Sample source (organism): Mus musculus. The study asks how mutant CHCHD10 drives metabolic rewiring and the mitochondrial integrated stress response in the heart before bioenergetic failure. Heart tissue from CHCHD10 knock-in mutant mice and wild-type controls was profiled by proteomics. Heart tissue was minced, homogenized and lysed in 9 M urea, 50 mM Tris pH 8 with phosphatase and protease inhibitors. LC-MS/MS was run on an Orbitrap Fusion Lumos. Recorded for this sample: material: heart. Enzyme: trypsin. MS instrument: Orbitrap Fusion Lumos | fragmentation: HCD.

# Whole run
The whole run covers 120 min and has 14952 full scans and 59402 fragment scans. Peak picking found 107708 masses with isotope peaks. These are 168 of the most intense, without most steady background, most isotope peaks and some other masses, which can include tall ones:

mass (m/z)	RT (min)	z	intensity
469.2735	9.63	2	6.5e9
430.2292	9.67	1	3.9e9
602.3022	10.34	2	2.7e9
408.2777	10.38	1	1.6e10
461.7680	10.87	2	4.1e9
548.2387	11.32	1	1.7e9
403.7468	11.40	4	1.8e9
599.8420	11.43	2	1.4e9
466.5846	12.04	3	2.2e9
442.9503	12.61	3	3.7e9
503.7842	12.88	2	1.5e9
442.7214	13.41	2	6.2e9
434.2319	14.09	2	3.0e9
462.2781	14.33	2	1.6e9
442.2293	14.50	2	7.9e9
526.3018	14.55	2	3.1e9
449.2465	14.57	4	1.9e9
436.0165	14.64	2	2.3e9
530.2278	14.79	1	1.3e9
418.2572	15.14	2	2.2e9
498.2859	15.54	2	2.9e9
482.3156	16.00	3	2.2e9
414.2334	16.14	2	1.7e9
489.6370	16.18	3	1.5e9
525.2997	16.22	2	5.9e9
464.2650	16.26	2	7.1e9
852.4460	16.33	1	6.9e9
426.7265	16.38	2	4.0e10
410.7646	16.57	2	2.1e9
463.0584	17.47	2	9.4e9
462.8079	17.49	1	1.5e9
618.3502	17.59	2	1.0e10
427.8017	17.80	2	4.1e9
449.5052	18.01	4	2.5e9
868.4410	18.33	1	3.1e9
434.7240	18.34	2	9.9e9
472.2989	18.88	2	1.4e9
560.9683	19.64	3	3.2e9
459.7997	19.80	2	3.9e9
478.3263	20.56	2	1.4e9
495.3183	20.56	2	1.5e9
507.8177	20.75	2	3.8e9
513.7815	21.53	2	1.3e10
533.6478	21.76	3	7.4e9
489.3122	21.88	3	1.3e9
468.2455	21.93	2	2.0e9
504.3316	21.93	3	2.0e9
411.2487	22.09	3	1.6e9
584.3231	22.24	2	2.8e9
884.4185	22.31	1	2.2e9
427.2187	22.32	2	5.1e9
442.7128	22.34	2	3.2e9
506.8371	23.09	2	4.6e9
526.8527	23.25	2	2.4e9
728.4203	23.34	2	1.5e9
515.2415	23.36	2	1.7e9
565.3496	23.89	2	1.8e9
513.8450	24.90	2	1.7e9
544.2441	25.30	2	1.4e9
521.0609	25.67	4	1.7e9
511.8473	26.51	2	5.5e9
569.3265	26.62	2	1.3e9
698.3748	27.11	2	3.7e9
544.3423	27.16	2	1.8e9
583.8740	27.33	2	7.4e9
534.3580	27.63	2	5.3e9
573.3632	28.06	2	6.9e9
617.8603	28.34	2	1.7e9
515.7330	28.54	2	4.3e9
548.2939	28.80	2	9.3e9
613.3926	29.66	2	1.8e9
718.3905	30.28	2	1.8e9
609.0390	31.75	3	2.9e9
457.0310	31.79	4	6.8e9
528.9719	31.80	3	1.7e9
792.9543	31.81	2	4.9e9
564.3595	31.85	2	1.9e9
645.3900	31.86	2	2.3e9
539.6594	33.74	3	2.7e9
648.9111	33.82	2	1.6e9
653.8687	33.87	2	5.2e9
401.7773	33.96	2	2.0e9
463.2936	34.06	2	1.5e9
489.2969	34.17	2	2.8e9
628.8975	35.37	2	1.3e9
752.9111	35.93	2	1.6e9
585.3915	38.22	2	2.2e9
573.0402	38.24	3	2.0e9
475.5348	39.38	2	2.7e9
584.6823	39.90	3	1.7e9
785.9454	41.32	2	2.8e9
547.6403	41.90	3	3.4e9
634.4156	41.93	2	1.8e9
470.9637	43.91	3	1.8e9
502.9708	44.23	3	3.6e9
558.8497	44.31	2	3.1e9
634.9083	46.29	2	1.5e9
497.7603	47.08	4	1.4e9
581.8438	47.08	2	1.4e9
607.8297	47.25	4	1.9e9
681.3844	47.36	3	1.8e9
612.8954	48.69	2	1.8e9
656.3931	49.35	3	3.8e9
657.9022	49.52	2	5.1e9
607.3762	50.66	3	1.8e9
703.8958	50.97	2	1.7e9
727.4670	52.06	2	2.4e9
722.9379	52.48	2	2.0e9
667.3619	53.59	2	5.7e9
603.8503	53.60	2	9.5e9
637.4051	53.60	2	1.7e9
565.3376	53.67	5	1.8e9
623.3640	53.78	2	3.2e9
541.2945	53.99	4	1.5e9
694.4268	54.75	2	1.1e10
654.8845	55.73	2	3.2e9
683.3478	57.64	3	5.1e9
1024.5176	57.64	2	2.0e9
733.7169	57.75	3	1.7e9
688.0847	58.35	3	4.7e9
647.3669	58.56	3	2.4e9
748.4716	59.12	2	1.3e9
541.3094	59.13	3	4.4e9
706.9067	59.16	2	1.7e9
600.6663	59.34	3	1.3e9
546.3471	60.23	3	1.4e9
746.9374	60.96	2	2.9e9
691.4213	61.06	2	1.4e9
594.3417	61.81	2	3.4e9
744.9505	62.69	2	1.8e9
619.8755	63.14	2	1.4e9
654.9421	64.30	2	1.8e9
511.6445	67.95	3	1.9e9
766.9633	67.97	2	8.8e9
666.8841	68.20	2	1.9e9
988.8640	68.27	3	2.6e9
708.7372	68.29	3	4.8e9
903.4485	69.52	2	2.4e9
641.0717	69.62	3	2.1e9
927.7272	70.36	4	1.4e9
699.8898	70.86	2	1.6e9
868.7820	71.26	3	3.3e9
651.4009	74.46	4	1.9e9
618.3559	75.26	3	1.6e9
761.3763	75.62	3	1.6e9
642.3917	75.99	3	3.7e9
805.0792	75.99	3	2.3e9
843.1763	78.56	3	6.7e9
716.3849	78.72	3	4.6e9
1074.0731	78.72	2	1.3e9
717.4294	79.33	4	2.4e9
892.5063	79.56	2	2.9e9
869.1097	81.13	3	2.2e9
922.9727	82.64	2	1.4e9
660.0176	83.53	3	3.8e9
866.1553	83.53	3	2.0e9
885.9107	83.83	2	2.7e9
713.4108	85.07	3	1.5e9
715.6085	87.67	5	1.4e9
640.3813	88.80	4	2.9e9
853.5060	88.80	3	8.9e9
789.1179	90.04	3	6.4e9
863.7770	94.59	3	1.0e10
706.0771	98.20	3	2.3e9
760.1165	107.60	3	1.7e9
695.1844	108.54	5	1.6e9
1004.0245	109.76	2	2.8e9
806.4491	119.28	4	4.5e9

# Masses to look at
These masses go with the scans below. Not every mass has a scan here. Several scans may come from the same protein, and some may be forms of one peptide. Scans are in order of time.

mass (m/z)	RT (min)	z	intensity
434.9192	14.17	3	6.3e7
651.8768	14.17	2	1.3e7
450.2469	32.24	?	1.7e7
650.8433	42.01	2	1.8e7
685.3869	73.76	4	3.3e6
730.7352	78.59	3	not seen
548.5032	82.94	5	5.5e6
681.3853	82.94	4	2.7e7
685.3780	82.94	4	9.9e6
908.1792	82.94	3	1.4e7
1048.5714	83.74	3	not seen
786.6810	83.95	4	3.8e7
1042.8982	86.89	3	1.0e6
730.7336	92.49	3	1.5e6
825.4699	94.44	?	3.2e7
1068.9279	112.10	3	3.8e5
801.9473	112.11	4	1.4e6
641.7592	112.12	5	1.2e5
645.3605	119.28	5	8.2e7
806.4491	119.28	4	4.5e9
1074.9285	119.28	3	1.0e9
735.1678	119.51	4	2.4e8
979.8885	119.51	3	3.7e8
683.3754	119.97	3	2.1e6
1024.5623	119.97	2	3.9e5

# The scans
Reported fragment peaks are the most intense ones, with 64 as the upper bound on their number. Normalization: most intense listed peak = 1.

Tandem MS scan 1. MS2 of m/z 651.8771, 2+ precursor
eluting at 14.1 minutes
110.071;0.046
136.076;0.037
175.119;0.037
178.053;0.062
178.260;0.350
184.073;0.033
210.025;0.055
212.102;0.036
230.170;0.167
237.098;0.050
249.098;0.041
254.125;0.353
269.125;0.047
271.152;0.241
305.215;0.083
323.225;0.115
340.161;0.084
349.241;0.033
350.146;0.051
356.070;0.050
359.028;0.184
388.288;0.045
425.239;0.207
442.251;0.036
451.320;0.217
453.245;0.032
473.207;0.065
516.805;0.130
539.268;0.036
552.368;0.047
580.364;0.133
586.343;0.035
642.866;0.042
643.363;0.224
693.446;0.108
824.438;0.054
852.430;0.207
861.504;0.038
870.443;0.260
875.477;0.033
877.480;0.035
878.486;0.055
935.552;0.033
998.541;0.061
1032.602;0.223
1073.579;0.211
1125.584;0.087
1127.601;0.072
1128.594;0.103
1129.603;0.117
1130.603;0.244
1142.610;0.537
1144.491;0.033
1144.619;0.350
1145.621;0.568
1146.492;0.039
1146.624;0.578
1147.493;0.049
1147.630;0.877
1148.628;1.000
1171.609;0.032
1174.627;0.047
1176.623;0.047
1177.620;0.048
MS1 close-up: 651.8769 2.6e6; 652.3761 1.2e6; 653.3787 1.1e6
Peptide: NRPGNALEK[+304.2071]
Estimated confidence: secure, 99%
Not ruled out: nothing close
From: Cytochrome b-c1 complex subunit 1, mitochondrial (Uqcrc1, Q9CZ13)
Peak annotations: [(254.125, "b2-NH3"), (271.152, "b2"), (643.363, "precursor-NH3++"), (1032.602, "y7"), (451.320, "y1"), (852.430, "b8"), (580.364, "y2"), (516.805, "y7++"), (693.446, "y3"), (340.161, "int PGNA"), (305.215, "whole tag"), (824.438, "a8"), (269.125, "int PGN"), (642.866, "precursor-H2O++"), (861.504, "y5-NH3"), (539.268, "b5"), (586.343, "y8-NH3++"), (935.552, "y6"), (453.245, "int PGNAL")]

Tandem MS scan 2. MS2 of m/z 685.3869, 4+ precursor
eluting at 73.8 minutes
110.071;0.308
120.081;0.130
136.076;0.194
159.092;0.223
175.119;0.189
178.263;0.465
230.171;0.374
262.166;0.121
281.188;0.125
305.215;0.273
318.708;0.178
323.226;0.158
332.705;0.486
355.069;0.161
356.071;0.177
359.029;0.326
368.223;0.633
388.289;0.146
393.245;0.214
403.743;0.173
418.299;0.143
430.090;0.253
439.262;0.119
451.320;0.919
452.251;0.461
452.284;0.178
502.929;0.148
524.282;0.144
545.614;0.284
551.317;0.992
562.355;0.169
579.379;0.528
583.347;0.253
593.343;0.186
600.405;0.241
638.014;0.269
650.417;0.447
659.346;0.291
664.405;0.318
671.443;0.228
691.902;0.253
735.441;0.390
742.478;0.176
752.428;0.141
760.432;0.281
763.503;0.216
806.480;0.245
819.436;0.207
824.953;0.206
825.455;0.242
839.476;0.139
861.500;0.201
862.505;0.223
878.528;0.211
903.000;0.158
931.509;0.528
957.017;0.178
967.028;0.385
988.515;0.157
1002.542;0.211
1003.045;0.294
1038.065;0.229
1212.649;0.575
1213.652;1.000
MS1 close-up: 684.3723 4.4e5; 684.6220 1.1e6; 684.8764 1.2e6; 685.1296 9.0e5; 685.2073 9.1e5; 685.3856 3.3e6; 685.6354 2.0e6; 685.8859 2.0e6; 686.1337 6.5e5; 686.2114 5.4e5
Peptide: not identified

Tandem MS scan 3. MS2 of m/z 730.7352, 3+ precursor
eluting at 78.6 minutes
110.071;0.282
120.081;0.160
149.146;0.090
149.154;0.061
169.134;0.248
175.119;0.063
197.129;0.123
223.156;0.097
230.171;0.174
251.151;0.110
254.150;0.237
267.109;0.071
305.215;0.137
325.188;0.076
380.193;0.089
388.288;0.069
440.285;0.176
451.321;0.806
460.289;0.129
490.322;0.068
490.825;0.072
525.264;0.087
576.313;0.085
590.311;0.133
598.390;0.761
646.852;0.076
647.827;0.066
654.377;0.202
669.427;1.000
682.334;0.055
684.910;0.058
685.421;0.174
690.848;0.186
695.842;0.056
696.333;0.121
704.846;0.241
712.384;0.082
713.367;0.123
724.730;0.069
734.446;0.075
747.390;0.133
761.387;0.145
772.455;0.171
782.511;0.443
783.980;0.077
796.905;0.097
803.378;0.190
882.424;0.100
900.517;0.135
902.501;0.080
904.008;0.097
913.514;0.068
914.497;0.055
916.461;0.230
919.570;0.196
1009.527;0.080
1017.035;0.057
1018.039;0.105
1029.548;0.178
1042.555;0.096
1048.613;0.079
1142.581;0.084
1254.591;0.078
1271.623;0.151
Peptide: [+304.2071]-NN[+0.9840]GAGYFLEHLAFK[+304.2071]
Estimated confidence: favoured, 80%
Not ruled out: [+304.2071]-N[+0.9840]NGAGYFLEHLAFK[+304.2071] (outside chance, 15%)
From: Cytochrome b-c1 complex subunit 1, mitochondrial (Uqcrc1, Q9CZ13)
Peak annotations (top candidate): [(669.427, "y3"), (451.321, "y1"), (598.390, "y2"), (782.511, "y4"), (110.071, "immonium H"), (704.846, "b10++"), (919.570, "y5"), (120.081, "immonium F"), (1271.623, "b9"), (761.387, "b11++"), (305.215, "whole tag"), (460.289, "y5++"), (696.333, "b10-NH3++"), (251.151, "int HL"), (882.424, "b6"), (796.905, "b12++"), (223.156, "int HL-CO"), (380.193, "int LEH"), (1142.581, "b8"), (1048.613, "y6"), (1254.591, "b9-NH3"), (267.109, "int EH"), (724.730, "precursor-H2O+++"), (695.842, "b10-H2O++")]

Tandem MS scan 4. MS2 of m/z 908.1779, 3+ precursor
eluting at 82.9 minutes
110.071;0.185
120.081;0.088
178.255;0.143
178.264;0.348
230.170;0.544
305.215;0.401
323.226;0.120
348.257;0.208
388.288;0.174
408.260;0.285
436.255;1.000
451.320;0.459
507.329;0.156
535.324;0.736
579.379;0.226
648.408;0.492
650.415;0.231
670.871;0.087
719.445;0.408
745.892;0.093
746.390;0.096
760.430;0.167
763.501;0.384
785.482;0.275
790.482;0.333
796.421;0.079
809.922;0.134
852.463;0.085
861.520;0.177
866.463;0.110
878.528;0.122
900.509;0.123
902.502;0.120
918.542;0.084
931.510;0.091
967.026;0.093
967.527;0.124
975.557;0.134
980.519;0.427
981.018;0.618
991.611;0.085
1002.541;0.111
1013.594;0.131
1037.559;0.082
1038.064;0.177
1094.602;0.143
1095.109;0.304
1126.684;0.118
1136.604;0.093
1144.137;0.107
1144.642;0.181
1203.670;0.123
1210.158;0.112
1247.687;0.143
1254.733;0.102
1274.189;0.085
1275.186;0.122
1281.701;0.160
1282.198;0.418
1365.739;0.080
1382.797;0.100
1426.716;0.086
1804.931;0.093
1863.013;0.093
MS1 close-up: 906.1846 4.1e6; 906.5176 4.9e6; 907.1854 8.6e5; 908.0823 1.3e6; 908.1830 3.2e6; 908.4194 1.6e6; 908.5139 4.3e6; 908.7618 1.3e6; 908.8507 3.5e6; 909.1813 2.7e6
Peptide: [+304.2071]-MVLAAAGGVEHQQLLDLAQK[+304.2071] + a sodium ion in place of a proton (+21.982 Da) (site open)
Estimated confidence: probable, 90%
Not ruled out: nothing close
From: Cytochrome b-c1 complex subunit 1, mitochondrial (Uqcrc1, Q9CZ13)
Peak annotations: [(436.255, "b1"), (535.324, "b2"), (981.018, "b16++ 13C"), (648.408, "b3"), (451.320, "y1"), (980.519, "b16++"), (719.445, "b4"), (305.215, "whole tag"), (763.501, "y4"), (790.482, "b5"), (1095.109, "y18++ 13C"), (408.260, "a1"), (650.415, "y3"), (579.379, "y2"), (110.071, "immonium H"), (1144.642, "y19++ 13C"), (861.520, "b6"), (1038.064, "y17++"), (760.430, "y10++"), (507.329, "a2"), (1094.602, "y18++"), (975.557, "b8"), (1013.594, "y6"), (967.527, "y15++ 13C"), (900.509, "y5"), (1203.670, "b10"), (902.502, "precursor-NH3+++"), (1126.684, "y7"), (1002.541, "y16++"), (1144.137, "y19++"), (1254.733, "y8"), (1382.797, "y9"), (1136.604, "b19++"), (967.026, "y15++"), (931.510, "y14++"), (670.871, "b11++"), (918.542, "b7")]

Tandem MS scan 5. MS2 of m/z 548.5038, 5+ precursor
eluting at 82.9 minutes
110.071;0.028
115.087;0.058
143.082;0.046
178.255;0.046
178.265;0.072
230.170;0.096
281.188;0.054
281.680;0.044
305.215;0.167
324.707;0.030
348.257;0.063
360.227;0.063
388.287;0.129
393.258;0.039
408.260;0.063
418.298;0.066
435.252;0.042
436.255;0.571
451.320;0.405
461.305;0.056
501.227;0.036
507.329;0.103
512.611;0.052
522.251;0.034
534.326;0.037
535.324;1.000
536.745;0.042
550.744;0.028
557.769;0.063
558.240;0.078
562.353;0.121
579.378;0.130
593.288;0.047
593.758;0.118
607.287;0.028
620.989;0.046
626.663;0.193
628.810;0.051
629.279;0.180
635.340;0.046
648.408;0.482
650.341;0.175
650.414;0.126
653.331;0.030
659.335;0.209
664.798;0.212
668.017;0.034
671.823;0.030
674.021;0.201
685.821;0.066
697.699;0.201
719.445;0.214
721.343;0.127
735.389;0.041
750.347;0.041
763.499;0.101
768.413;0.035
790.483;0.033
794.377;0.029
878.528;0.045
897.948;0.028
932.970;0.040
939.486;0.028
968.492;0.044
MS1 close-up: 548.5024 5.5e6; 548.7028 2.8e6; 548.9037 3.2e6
Against scan 4, this peptide measures about 15.97 Da heavier. Recurring here: scan 4's b2, b3, b4, b5, y1, y2, y3 and y4. Moved by the same mass, divided by the ion's charge: scan 4's y14++ to 939.486.
Peptide: [+304.2071]-MVLAAAGGVEHQQLLDLAQK[+304.2071] + a calcium ion in place of two protons (+37.947 Da) (site open)
Estimated confidence: probable, 90%
Not ruled out: nothing close
From: Cytochrome b-c1 complex subunit 1, mitochondrial (Uqcrc1, Q9CZ13)
Peak annotations: [(535.324, "b2"), (436.255, "b1"), (648.408, "b3"), (451.320, "y1"), (719.445, "b4"), (697.699, "y17+++"), (674.021, "y16+++"), (626.663, "y14+++"), (650.341, "y15+++"), (305.215, "whole tag"), (579.378, "y2"), (650.414, "y3"), (562.353, "y2-NH3"), (507.329, "a2"), (763.499, "y4"), (408.260, "a1"), (115.087, "int AA-CO"), (143.082, "int AA"), (878.528, "y5"), (281.680, "y2-NH3++"), (735.389, "y18+++"), (768.413, "y19+++"), (790.483, "b5"), (939.486, "y14++"), (110.071, "immonium H")]

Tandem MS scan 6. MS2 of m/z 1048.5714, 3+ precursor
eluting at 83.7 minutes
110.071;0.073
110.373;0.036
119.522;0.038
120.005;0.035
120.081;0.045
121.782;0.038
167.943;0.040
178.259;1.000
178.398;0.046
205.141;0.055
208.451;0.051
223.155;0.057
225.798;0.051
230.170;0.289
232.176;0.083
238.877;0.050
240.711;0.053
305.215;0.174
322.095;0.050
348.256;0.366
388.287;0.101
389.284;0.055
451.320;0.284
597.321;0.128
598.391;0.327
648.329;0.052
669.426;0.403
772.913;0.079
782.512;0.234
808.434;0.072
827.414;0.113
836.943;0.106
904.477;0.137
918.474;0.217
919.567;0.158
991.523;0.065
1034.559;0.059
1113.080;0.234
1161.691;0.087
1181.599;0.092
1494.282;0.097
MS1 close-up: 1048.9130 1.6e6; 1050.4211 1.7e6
Peptide: [+304.2071]-YETEK[+304.2071]NNGAGYFLEHLAFK[+304.2071]
Estimated confidence: secure, 99%
Not ruled out: nothing close
From: Cytochrome b-c1 complex subunit 1, mitochondrial (Uqcrc1, Q9CZ13)
Peak annotations: [(669.426, "y3"), (598.391, "y2"), (451.320, "y1"), (782.512, "y4"), (1113.080, "b14++"), (918.474, "b11++"), (305.215, "whole tag"), (919.567, "y5"), (597.321, "b2"), (827.414, "b4"), (836.943, "b10++"), (1181.599, "b15++"), (1161.691, "y7"), (772.913, "b8++"), (110.071, "immonium H"), (808.434, "b9++"), (120.081, "immonium F")]

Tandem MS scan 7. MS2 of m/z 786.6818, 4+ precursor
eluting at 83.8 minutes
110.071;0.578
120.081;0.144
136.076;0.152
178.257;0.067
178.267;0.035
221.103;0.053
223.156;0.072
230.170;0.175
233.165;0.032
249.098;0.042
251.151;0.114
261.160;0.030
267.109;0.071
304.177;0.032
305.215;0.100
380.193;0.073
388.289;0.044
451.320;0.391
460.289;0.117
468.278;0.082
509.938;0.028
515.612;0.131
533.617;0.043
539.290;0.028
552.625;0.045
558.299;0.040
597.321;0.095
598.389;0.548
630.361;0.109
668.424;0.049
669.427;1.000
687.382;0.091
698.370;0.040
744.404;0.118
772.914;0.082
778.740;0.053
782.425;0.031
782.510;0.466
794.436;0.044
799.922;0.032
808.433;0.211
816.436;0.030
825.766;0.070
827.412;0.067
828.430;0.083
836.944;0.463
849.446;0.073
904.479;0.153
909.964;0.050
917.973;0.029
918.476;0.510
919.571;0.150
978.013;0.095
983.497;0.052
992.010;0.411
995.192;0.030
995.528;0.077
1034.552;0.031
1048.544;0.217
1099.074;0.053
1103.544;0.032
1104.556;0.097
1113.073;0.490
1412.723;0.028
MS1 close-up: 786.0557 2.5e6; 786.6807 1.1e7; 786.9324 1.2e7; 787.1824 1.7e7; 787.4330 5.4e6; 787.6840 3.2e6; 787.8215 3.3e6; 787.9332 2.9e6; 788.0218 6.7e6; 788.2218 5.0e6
Same neutral mass as scan 6, in a different charge state and at about the same time. The peaks in common include that scan's b10++, b11++, b14++, y1, y2, y3, y4 and y5.
Peptide: [+304.2071]-YETEK[+304.2071]NNGAGYFLEHLAFK[+304.2071]
Estimated confidence: secure, 99%
Not ruled out: nothing close
From: Cytochrome b-c1 complex subunit 1, mitochondrial (Uqcrc1, Q9CZ13)
Peak annotations: [(669.427, "y3"), (110.071, "immonium H"), (598.389, "y2"), (918.476, "b11++"), (1113.073, "b14++"), (782.510, "y4"), (836.944, "b10++"), (992.010, "b12++"), (451.320, "y1"), (1048.544, "b13++"), (808.433, "b9++"), (136.076, "immonium Y"), (919.571, "y5"), (120.081, "immonium F"), (744.404, "b7++"), (460.289, "y5++"), (251.151, "int HL"), (630.361, "b5++"), (305.215, "whole tag"), (1104.556, "b14-NH3++"), (597.321, "b2"), (687.382, "b6++"), (828.430, "b10-NH3++"), (772.914, "b8++"), (468.278, "b1"), (380.193, "int LEH"), (849.446, "b17+++"), (223.156, "int HL-CO"), (267.109, "int EH"), (825.766, "b16+++"), (827.412, "b4"), (983.497, "b12-NH3++"), (909.964, "b11-NH3++"), (249.098, "int EH-H2O"), (698.370, "b3"), (233.165, "int FL-CO"), (799.922, "b9-NH3++"), (782.425, "precursor-NH3++++"), (261.160, "int FL")]

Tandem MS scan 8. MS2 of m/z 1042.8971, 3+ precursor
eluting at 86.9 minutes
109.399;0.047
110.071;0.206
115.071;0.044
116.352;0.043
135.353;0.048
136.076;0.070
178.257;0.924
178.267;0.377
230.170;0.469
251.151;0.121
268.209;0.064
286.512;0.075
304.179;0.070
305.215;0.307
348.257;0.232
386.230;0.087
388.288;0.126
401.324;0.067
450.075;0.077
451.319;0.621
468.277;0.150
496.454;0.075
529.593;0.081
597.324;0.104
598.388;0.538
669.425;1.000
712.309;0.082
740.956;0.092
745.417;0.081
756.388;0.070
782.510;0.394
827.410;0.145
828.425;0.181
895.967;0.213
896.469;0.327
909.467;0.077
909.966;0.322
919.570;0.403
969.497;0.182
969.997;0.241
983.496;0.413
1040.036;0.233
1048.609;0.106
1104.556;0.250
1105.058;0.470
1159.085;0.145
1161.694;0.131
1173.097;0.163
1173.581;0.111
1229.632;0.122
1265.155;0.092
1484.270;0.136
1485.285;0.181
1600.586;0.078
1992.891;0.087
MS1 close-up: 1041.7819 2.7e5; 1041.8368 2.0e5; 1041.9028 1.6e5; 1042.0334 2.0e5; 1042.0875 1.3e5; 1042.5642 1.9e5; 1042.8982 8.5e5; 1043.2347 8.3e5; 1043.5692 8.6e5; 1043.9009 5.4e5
Peptide: [+304.2071]-YETEK[+304.2071]N[-17.0265]NGAGYFLEHLAFK[+304.2071]
Estimated confidence: outside chance, 35%
Not ruled out: [+304.2071]-YETEK[+304.2071]NN[-17.0265]GAGYFLEHLAFK[+304.2071] (outside chance, 35%)
From: Cytochrome b-c1 complex subunit 1, mitochondrial (Uqcrc1, Q9CZ13), if the peptide is right
Peak annotations (top candidate): [(669.425, "y3"), (451.319, "y1"), (598.388, "y2"), (1105.058, "b14++ 13C"), (983.496, "b12++"), (919.570, "y5"), (782.510, "y4"), (909.966, "b11++"), (305.215, "whole tag"), (1104.556, "b14++"), (1040.036, "b13++"), (110.071, "immonium H"), (828.425, "b10++"), (1173.097, "b15++"), (468.277, "b1"), (827.410, "b4"), (1161.694, "y7"), (1229.632, "b16++"), (251.151, "int HL"), (1048.609, "y6"), (597.324, "b2"), (1265.155, "b17++"), (136.076, "immonium Y")]

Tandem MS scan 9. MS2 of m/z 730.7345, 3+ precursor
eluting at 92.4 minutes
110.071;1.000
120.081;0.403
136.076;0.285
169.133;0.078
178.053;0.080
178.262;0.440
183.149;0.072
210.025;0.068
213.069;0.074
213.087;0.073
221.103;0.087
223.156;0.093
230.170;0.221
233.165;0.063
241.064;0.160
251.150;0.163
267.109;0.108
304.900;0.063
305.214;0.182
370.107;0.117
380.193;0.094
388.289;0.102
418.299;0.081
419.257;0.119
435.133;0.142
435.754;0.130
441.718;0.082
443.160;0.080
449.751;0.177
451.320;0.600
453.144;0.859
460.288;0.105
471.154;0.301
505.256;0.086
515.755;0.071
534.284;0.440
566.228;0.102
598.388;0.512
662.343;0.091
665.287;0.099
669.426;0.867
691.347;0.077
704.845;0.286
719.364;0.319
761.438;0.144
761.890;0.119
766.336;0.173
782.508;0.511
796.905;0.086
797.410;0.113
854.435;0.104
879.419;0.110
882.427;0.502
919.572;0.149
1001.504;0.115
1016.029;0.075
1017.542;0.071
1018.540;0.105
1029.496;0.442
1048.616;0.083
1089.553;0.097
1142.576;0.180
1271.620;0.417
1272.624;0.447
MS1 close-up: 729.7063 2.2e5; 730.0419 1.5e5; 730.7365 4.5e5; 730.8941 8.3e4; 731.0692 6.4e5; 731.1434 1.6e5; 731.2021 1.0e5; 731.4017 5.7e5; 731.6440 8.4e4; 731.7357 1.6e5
Relative to scan 6, this peptide measures about 953.51 Da lighter. Recurring here: scan 6's y1, y2, y3, y4 and y5. Shifted by that mass, divided by the ion's charge: that scan's b15++ to 704.845 (b10++ here).
Peptide: [+304.2071]-NN[+0.9840]GAGYFLEHLAFK[+304.2071]
Estimated confidence: secure, 98%
Not ruled out: nothing close
From: Cytochrome b-c1 complex subunit 1, mitochondrial (Uqcrc1, Q9CZ13)
Peak annotations: [(110.071, "immonium H"), (669.426, "y3"), (451.320, "y1"), (598.388, "y2"), (782.508, "y4"), (882.427, "b6"), (1272.624, "b9 13C"), (1029.496, "b7"), (534.284, "b2"), (1271.620, "b9"), (120.081, "immonium F"), (719.364, "b5"), (704.845, "b10++"), (136.076, "immonium Y"), (305.214, "whole tag"), (1142.576, "b8"), (251.150, "int HL"), (919.572, "y5"), (419.257, "b1"), (1001.504, "a7"), (797.410, "b12++ 13C"), (267.109, "int EH"), (460.288, "y5++"), (854.435, "a6"), (380.193, "int LEH"), (223.156, "int HL-CO"), (662.343, "b4"), (796.905, "b12++"), (1048.616, "y6")]

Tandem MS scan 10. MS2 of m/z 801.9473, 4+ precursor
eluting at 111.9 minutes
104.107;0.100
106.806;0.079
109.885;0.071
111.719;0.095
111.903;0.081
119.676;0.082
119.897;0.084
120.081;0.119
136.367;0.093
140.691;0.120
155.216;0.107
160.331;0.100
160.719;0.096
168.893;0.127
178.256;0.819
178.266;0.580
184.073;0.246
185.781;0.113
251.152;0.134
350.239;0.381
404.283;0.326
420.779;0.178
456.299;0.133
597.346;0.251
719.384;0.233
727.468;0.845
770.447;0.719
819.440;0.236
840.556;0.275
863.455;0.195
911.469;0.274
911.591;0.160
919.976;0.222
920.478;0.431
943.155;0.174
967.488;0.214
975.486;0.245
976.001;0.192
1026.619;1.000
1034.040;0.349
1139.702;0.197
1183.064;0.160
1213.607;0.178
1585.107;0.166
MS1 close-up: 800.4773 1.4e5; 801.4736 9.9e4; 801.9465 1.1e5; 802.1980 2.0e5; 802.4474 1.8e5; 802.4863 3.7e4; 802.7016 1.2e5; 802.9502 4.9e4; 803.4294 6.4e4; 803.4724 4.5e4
Peptide: [+304.2071]-VVE[-18.0106]LLADIVQNSSLEDSQIEK[+304.2071]ER
Estimated confidence: uncertain, 40%
Not ruled out: nothing close
From: Cytochrome b-c1 complex subunit 1, mitochondrial (Uqcrc1, Q9CZ13), if the peptide is right
Peak annotations: [(1026.619, "b7"), (727.468, "b4"), (920.478, "y13++ 13C"), (404.283, "b1"), (840.556, "b5"), (911.469, "y13-NH3++"), (597.346, "y7++"), (975.486, "y14-NH3++"), (819.440, "y11++"), (719.384, "y9++"), (919.976, "y13++"), (1139.702, "b8"), (911.591, "b6")]

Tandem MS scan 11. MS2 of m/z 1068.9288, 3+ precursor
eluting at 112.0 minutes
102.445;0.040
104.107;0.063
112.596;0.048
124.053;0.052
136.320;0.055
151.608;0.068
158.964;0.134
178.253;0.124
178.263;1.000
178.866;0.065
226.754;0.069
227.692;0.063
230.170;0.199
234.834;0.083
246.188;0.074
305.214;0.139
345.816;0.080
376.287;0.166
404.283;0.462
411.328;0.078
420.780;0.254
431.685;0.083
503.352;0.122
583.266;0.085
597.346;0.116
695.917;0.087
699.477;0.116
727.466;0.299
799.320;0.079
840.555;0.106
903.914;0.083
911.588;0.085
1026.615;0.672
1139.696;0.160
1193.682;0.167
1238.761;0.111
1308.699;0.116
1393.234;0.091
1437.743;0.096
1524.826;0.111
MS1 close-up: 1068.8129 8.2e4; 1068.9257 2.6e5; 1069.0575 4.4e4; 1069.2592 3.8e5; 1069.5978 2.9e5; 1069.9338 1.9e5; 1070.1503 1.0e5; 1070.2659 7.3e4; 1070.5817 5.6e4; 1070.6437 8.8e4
Peptide: [+304.2071]-VVE[-18.0106]LLADIVQNSSLEDSQIEK[+304.2071]ER
Estimated confidence: probable, 90%
Not ruled out: nothing close
From: Cytochrome b-c1 complex subunit 1, mitochondrial (Uqcrc1, Q9CZ13)
Peak annotations: [(1026.615, "b7"), (404.283, "b1"), (727.466, "b4"), (1193.682, "y7"), (376.287, "a1"), (1139.696, "b8"), (305.214, "whole tag"), (503.352, "b2"), (597.346, "y7++"), (699.477, "a4"), (1308.699, "y8"), (1238.761, "b9"), (840.555, "b5"), (1437.743, "y9"), (911.588, "b6")]

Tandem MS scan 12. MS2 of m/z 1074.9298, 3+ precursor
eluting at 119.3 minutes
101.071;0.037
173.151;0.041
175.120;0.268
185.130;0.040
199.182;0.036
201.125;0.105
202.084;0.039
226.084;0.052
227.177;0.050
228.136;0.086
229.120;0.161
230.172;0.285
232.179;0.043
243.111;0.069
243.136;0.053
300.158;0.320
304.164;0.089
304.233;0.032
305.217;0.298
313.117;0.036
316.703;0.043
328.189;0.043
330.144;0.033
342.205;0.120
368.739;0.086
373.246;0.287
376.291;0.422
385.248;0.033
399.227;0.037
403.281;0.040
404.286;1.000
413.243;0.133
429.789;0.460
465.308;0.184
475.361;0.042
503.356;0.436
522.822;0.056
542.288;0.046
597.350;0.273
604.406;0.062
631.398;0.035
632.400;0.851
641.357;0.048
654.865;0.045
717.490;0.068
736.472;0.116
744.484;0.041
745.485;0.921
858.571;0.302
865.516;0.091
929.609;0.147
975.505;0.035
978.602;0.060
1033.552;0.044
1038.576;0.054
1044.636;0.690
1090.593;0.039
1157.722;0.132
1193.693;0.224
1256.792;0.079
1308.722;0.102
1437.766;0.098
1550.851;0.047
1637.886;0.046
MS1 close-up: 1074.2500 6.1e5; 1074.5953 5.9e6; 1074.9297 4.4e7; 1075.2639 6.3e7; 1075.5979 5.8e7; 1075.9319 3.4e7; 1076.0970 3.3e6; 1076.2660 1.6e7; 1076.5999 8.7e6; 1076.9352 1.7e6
Relative to scan 11, the neutral mass is about 18.00 Da heavier. Recurring here: scan 11's b1, b2, y7, y7++, y8 and y9. Moved by the same mass: scan 11's b4 to 745.485, b5 to 858.571, b6 to 929.609, b7 to 1044.636, b8 to 1157.722.
Peptide: [+304.2071]-VVELLADIVQNSSLEDSQIEK[+304.2071]ER
Estimated confidence: secure, 99%
Not ruled out: nothing close
From: Cytochrome b-c1 complex subunit 1, mitochondrial (Uqcrc1, Q9CZ13)
Peak annotations: [(404.286, "b1"), (745.485, "b4"), (632.400, "b3"), (1044.636, "b7"), (503.356, "b2"), (376.291, "a1"), (300.158, "int LAD"), (858.571, "b5"), (305.217, "whole tag"), (597.350, "y7++"), (175.120, "y1"), (1193.693, "y7"), (229.120, "int VE"), (929.609, "b6"), (413.243, "int LLAD"), (1157.722, "b8"), (342.205, "int VEL"), (736.472, "y3"), (201.125, "int SL"), (1308.722, "y8"), (1437.766, "y9"), (865.516, "y4"), (304.164, "y2"), (368.739, "y3++"), (228.136, "int VQ"), (1256.792, "b9"), (243.111, "int QN"), (717.490, "a4"), (604.406, "a3"), (978.602, "y5"), (243.136, "int EL"), (227.177, "int LL"), (1550.851, "y10"), (1637.886, "y11"), (654.865, "y8++"), (1033.552, "y15++"), (328.189, "int DIV"), (475.361, "a2"), (185.130, "int LA"), (202.084, "int NS"), (101.071, "immonium Q"), (399.227, "int ADIV"), (199.182, "int LL-CO"), (975.505, "y14-NH3++"), (330.144, "int QNS")]

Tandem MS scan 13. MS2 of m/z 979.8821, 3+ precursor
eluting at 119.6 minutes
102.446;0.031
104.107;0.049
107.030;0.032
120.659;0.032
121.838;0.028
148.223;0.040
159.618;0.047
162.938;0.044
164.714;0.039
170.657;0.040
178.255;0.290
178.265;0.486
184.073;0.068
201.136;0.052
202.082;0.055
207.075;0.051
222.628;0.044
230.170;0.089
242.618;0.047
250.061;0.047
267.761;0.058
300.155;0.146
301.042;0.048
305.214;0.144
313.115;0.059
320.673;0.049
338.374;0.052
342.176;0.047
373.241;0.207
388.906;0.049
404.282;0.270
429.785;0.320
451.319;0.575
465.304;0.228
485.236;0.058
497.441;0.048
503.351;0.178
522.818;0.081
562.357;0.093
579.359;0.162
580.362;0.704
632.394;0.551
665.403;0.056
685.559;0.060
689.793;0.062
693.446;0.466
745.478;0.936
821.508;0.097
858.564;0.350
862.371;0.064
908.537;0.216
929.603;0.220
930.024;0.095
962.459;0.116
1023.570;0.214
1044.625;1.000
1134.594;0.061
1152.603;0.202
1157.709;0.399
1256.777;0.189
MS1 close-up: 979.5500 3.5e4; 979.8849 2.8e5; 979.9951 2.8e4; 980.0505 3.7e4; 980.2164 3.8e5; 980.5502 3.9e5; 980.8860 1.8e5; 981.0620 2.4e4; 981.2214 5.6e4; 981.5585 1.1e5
Relative to scan 12, this peptide measures about 285.14 Da lighter. Shared peaks include scan 12's b2, b3, b4, b5, b6, b7, b8 and b9. Moved by the same mass: scan 12's y3 to 451.319 (y1 here), y4 to 580.362 (y2 here), y5 to 693.446 (y3 here), y7 to 908.537 (y5 here), y8 to 1023.570 (y6 here).
Peptide: [+304.2071]-VVELLADIVQNSSLEDSQIEK[+304.2071]
Estimated confidence: secure, 99%
Not ruled out: nothing close
From: Cytochrome b-c1 complex subunit 1, mitochondrial (Uqcrc1, Q9CZ13)
Peak annotations: [(1044.625, "b7"), (745.478, "b4"), (580.362, "y2"), (451.319, "y1"), (632.394, "b3"), (693.446, "y3"), (1157.709, "b8"), (858.564, "b5"), (404.282, "b1"), (929.603, "b6"), (908.537, "y5"), (1023.570, "y6"), (1152.603, "y7"), (1256.777, "b9"), (503.351, "b2"), (300.155, "int LAD"), (305.214, "whole tag"), (821.508, "y4"), (562.357, "y2-H2O"), (184.073, "int NS-H2O"), (1134.594, "y7-H2O"), (202.082, "int NS"), (342.176, "int VQN")]

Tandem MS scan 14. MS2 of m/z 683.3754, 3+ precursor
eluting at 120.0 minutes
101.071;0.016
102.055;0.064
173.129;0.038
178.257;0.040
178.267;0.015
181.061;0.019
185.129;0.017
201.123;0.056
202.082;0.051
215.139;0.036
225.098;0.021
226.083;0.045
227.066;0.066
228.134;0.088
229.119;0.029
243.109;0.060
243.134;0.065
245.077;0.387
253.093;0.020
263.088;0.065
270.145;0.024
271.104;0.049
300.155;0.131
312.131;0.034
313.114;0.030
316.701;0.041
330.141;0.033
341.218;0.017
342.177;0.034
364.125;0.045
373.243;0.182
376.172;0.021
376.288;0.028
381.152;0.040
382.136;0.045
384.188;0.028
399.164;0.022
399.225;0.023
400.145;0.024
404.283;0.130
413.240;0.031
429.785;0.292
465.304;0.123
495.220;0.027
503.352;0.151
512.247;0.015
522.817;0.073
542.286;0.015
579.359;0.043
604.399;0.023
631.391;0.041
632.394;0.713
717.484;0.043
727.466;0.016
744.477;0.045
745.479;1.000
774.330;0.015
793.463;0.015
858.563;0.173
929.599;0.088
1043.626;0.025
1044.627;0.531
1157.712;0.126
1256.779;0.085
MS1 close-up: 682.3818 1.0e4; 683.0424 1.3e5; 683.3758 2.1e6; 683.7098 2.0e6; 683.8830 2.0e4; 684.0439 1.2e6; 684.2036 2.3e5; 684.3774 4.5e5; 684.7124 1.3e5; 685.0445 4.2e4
Compared with scan 13, this peptide measures about 889.52 Da lighter. The peaks in common include scan 13's b2, b3, b4, b5, b6, b7, b8 and b9. Shifted by that mass: scan 13's y7 to 263.088 (y2 here).
Peptide: [+304.2071]-VVELLADIVQNSSLED
Estimated confidence: secure, 99%
Not ruled out: nothing close
From: Cytochrome b-c1 complex subunit 1, mitochondrial (Uqcrc1, Q9CZ13)
Peak annotations: [(745.479, "b4"), (632.394, "b3"), (1044.627, "b7"), (245.077, "y2-H2O"), (858.563, "b5"), (503.352, "b2"), (300.155, "int LAD"), (404.283, "b1"), (1157.712, "b8"), (929.599, "b6"), (228.134, "int VQ"), (1256.779, "b9"), (263.088, "y2"), (243.134, "int EL"), (102.055, "immonium E"), (243.109, "int QN"), (201.123, "int SL"), (202.082, "int NS"), (717.484, "a4"), (173.129, "int SL-CO"), (215.139, "int EL-CO"), (312.131, "int QNS-H2O"), (342.177, "int VQN"), (330.141, "int QNS"), (413.240, "int LLAD"), (229.119, "int VE"), (376.288, "a1"), (399.225, "int ADIV"), (604.399, "a3"), (376.172, "y3"), (185.129, "int LA"), (341.218, "int IVQ"), (727.466, "b4-H2O"), (101.071, "immonium Q"), (774.330, "y7-H2O")]

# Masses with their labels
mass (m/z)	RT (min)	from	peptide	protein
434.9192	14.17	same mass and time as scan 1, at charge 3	NRPGNALEK[+304.2071]	Uqcrc1
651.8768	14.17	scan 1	NRPGNALEK[+304.2071]	Uqcrc1
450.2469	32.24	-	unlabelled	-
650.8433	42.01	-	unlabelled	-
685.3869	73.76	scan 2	unlabelled	-
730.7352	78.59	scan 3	[+304.2071]-NN[+0.9840]GAGYFLEHLAFK[+304.2071] (site uncertain)	Uqcrc1
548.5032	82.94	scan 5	[+304.2071]-MVLAAAGGVEHQQLLDLAQK[+304.2071] + a calcium ion in place of two protons (+37.947 Da) (site open)	Uqcrc1
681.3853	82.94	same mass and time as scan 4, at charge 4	[+304.2071]-MVLAAAGGVEHQQLLDLAQK[+304.2071] and a sodium ion in place of a proton (+21.982 Da), position not fixed by the fragments	Uqcrc1
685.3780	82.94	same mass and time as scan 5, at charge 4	[+304.2071]-MVLAAAGGVEHQQLLDLAQK[+304.2071] with a calcium ion in place of two protons (+37.947 Da) (unlocalised)	Uqcrc1
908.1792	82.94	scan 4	[+304.2071]-MVLAAAGGVEHQQLLDLAQK[+304.2071] with a sodium ion in place of a proton (+21.982 Da); the site is not settled	Uqcrc1
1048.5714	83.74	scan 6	[+304.2071]-YETEK[+304.2071]NNGAGYFLEHLAFK[+304.2071]	Uqcrc1
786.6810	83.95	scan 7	[+304.2071]-YETEK[+304.2071]NNGAGYFLEHLAFK[+304.2071]	Uqcrc1
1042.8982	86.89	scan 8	[+304.2071]-YETEK[+304.2071]N[-17.0265]NGAGYFLEHLAFK[+304.2071] (only a guess)	Uqcrc1, if the peptide is right
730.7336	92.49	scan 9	[+304.2071]-NN[+0.9840]GAGYFLEHLAFK[+304.2071]	Uqcrc1
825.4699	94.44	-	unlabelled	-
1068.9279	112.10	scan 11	[+304.2071]-VVE[-18.0106]LLADIVQNSSLEDSQIEK[+304.2071]ER	Uqcrc1
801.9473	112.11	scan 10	[+304.2071]-VVE[-18.0106]LLADIVQNSSLEDSQIEK[+304.2071]ER (only a guess)	Uqcrc1, if the peptide is right
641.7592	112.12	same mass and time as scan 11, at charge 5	[+304.2071]-VVE[-18.0106]LLADIVQNSSLEDSQIEK[+304.2071]ER	Uqcrc1
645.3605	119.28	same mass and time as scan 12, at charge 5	[+304.2071]-VVELLADIVQNSSLEDSQIEK[+304.2071]ER	Uqcrc1
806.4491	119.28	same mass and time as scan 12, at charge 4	[+304.2071]-VVELLADIVQNSSLEDSQIEK[+304.2071]ER	Uqcrc1
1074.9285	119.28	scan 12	[+304.2071]-VVELLADIVQNSSLEDSQIEK[+304.2071]ER	Uqcrc1
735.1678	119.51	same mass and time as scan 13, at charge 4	[+304.2071]-VVELLADIVQNSSLEDSQIEK[+304.2071]	Uqcrc1
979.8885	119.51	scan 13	[+304.2071]-VVELLADIVQNSSLEDSQIEK[+304.2071]	Uqcrc1
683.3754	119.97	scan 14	[+304.2071]-VVELLADIVQNSSLED	Uqcrc1
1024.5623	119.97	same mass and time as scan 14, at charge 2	[+304.2071]-VVELLADIVQNSSLED	Uqcrc1

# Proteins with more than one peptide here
- Scans 1, 3, 4, 5, 6, 7, 9, 11, 12, 13 and 14: 7 peptides of Cytochrome b-c1 complex subunit 1, mitochondrial (Uqcrc1, Q9CZ13). These scans cover residues 81-99, 103-111, 143-165 and 229-248 of its 480 residues. Scans 8 and 10 may belong here too.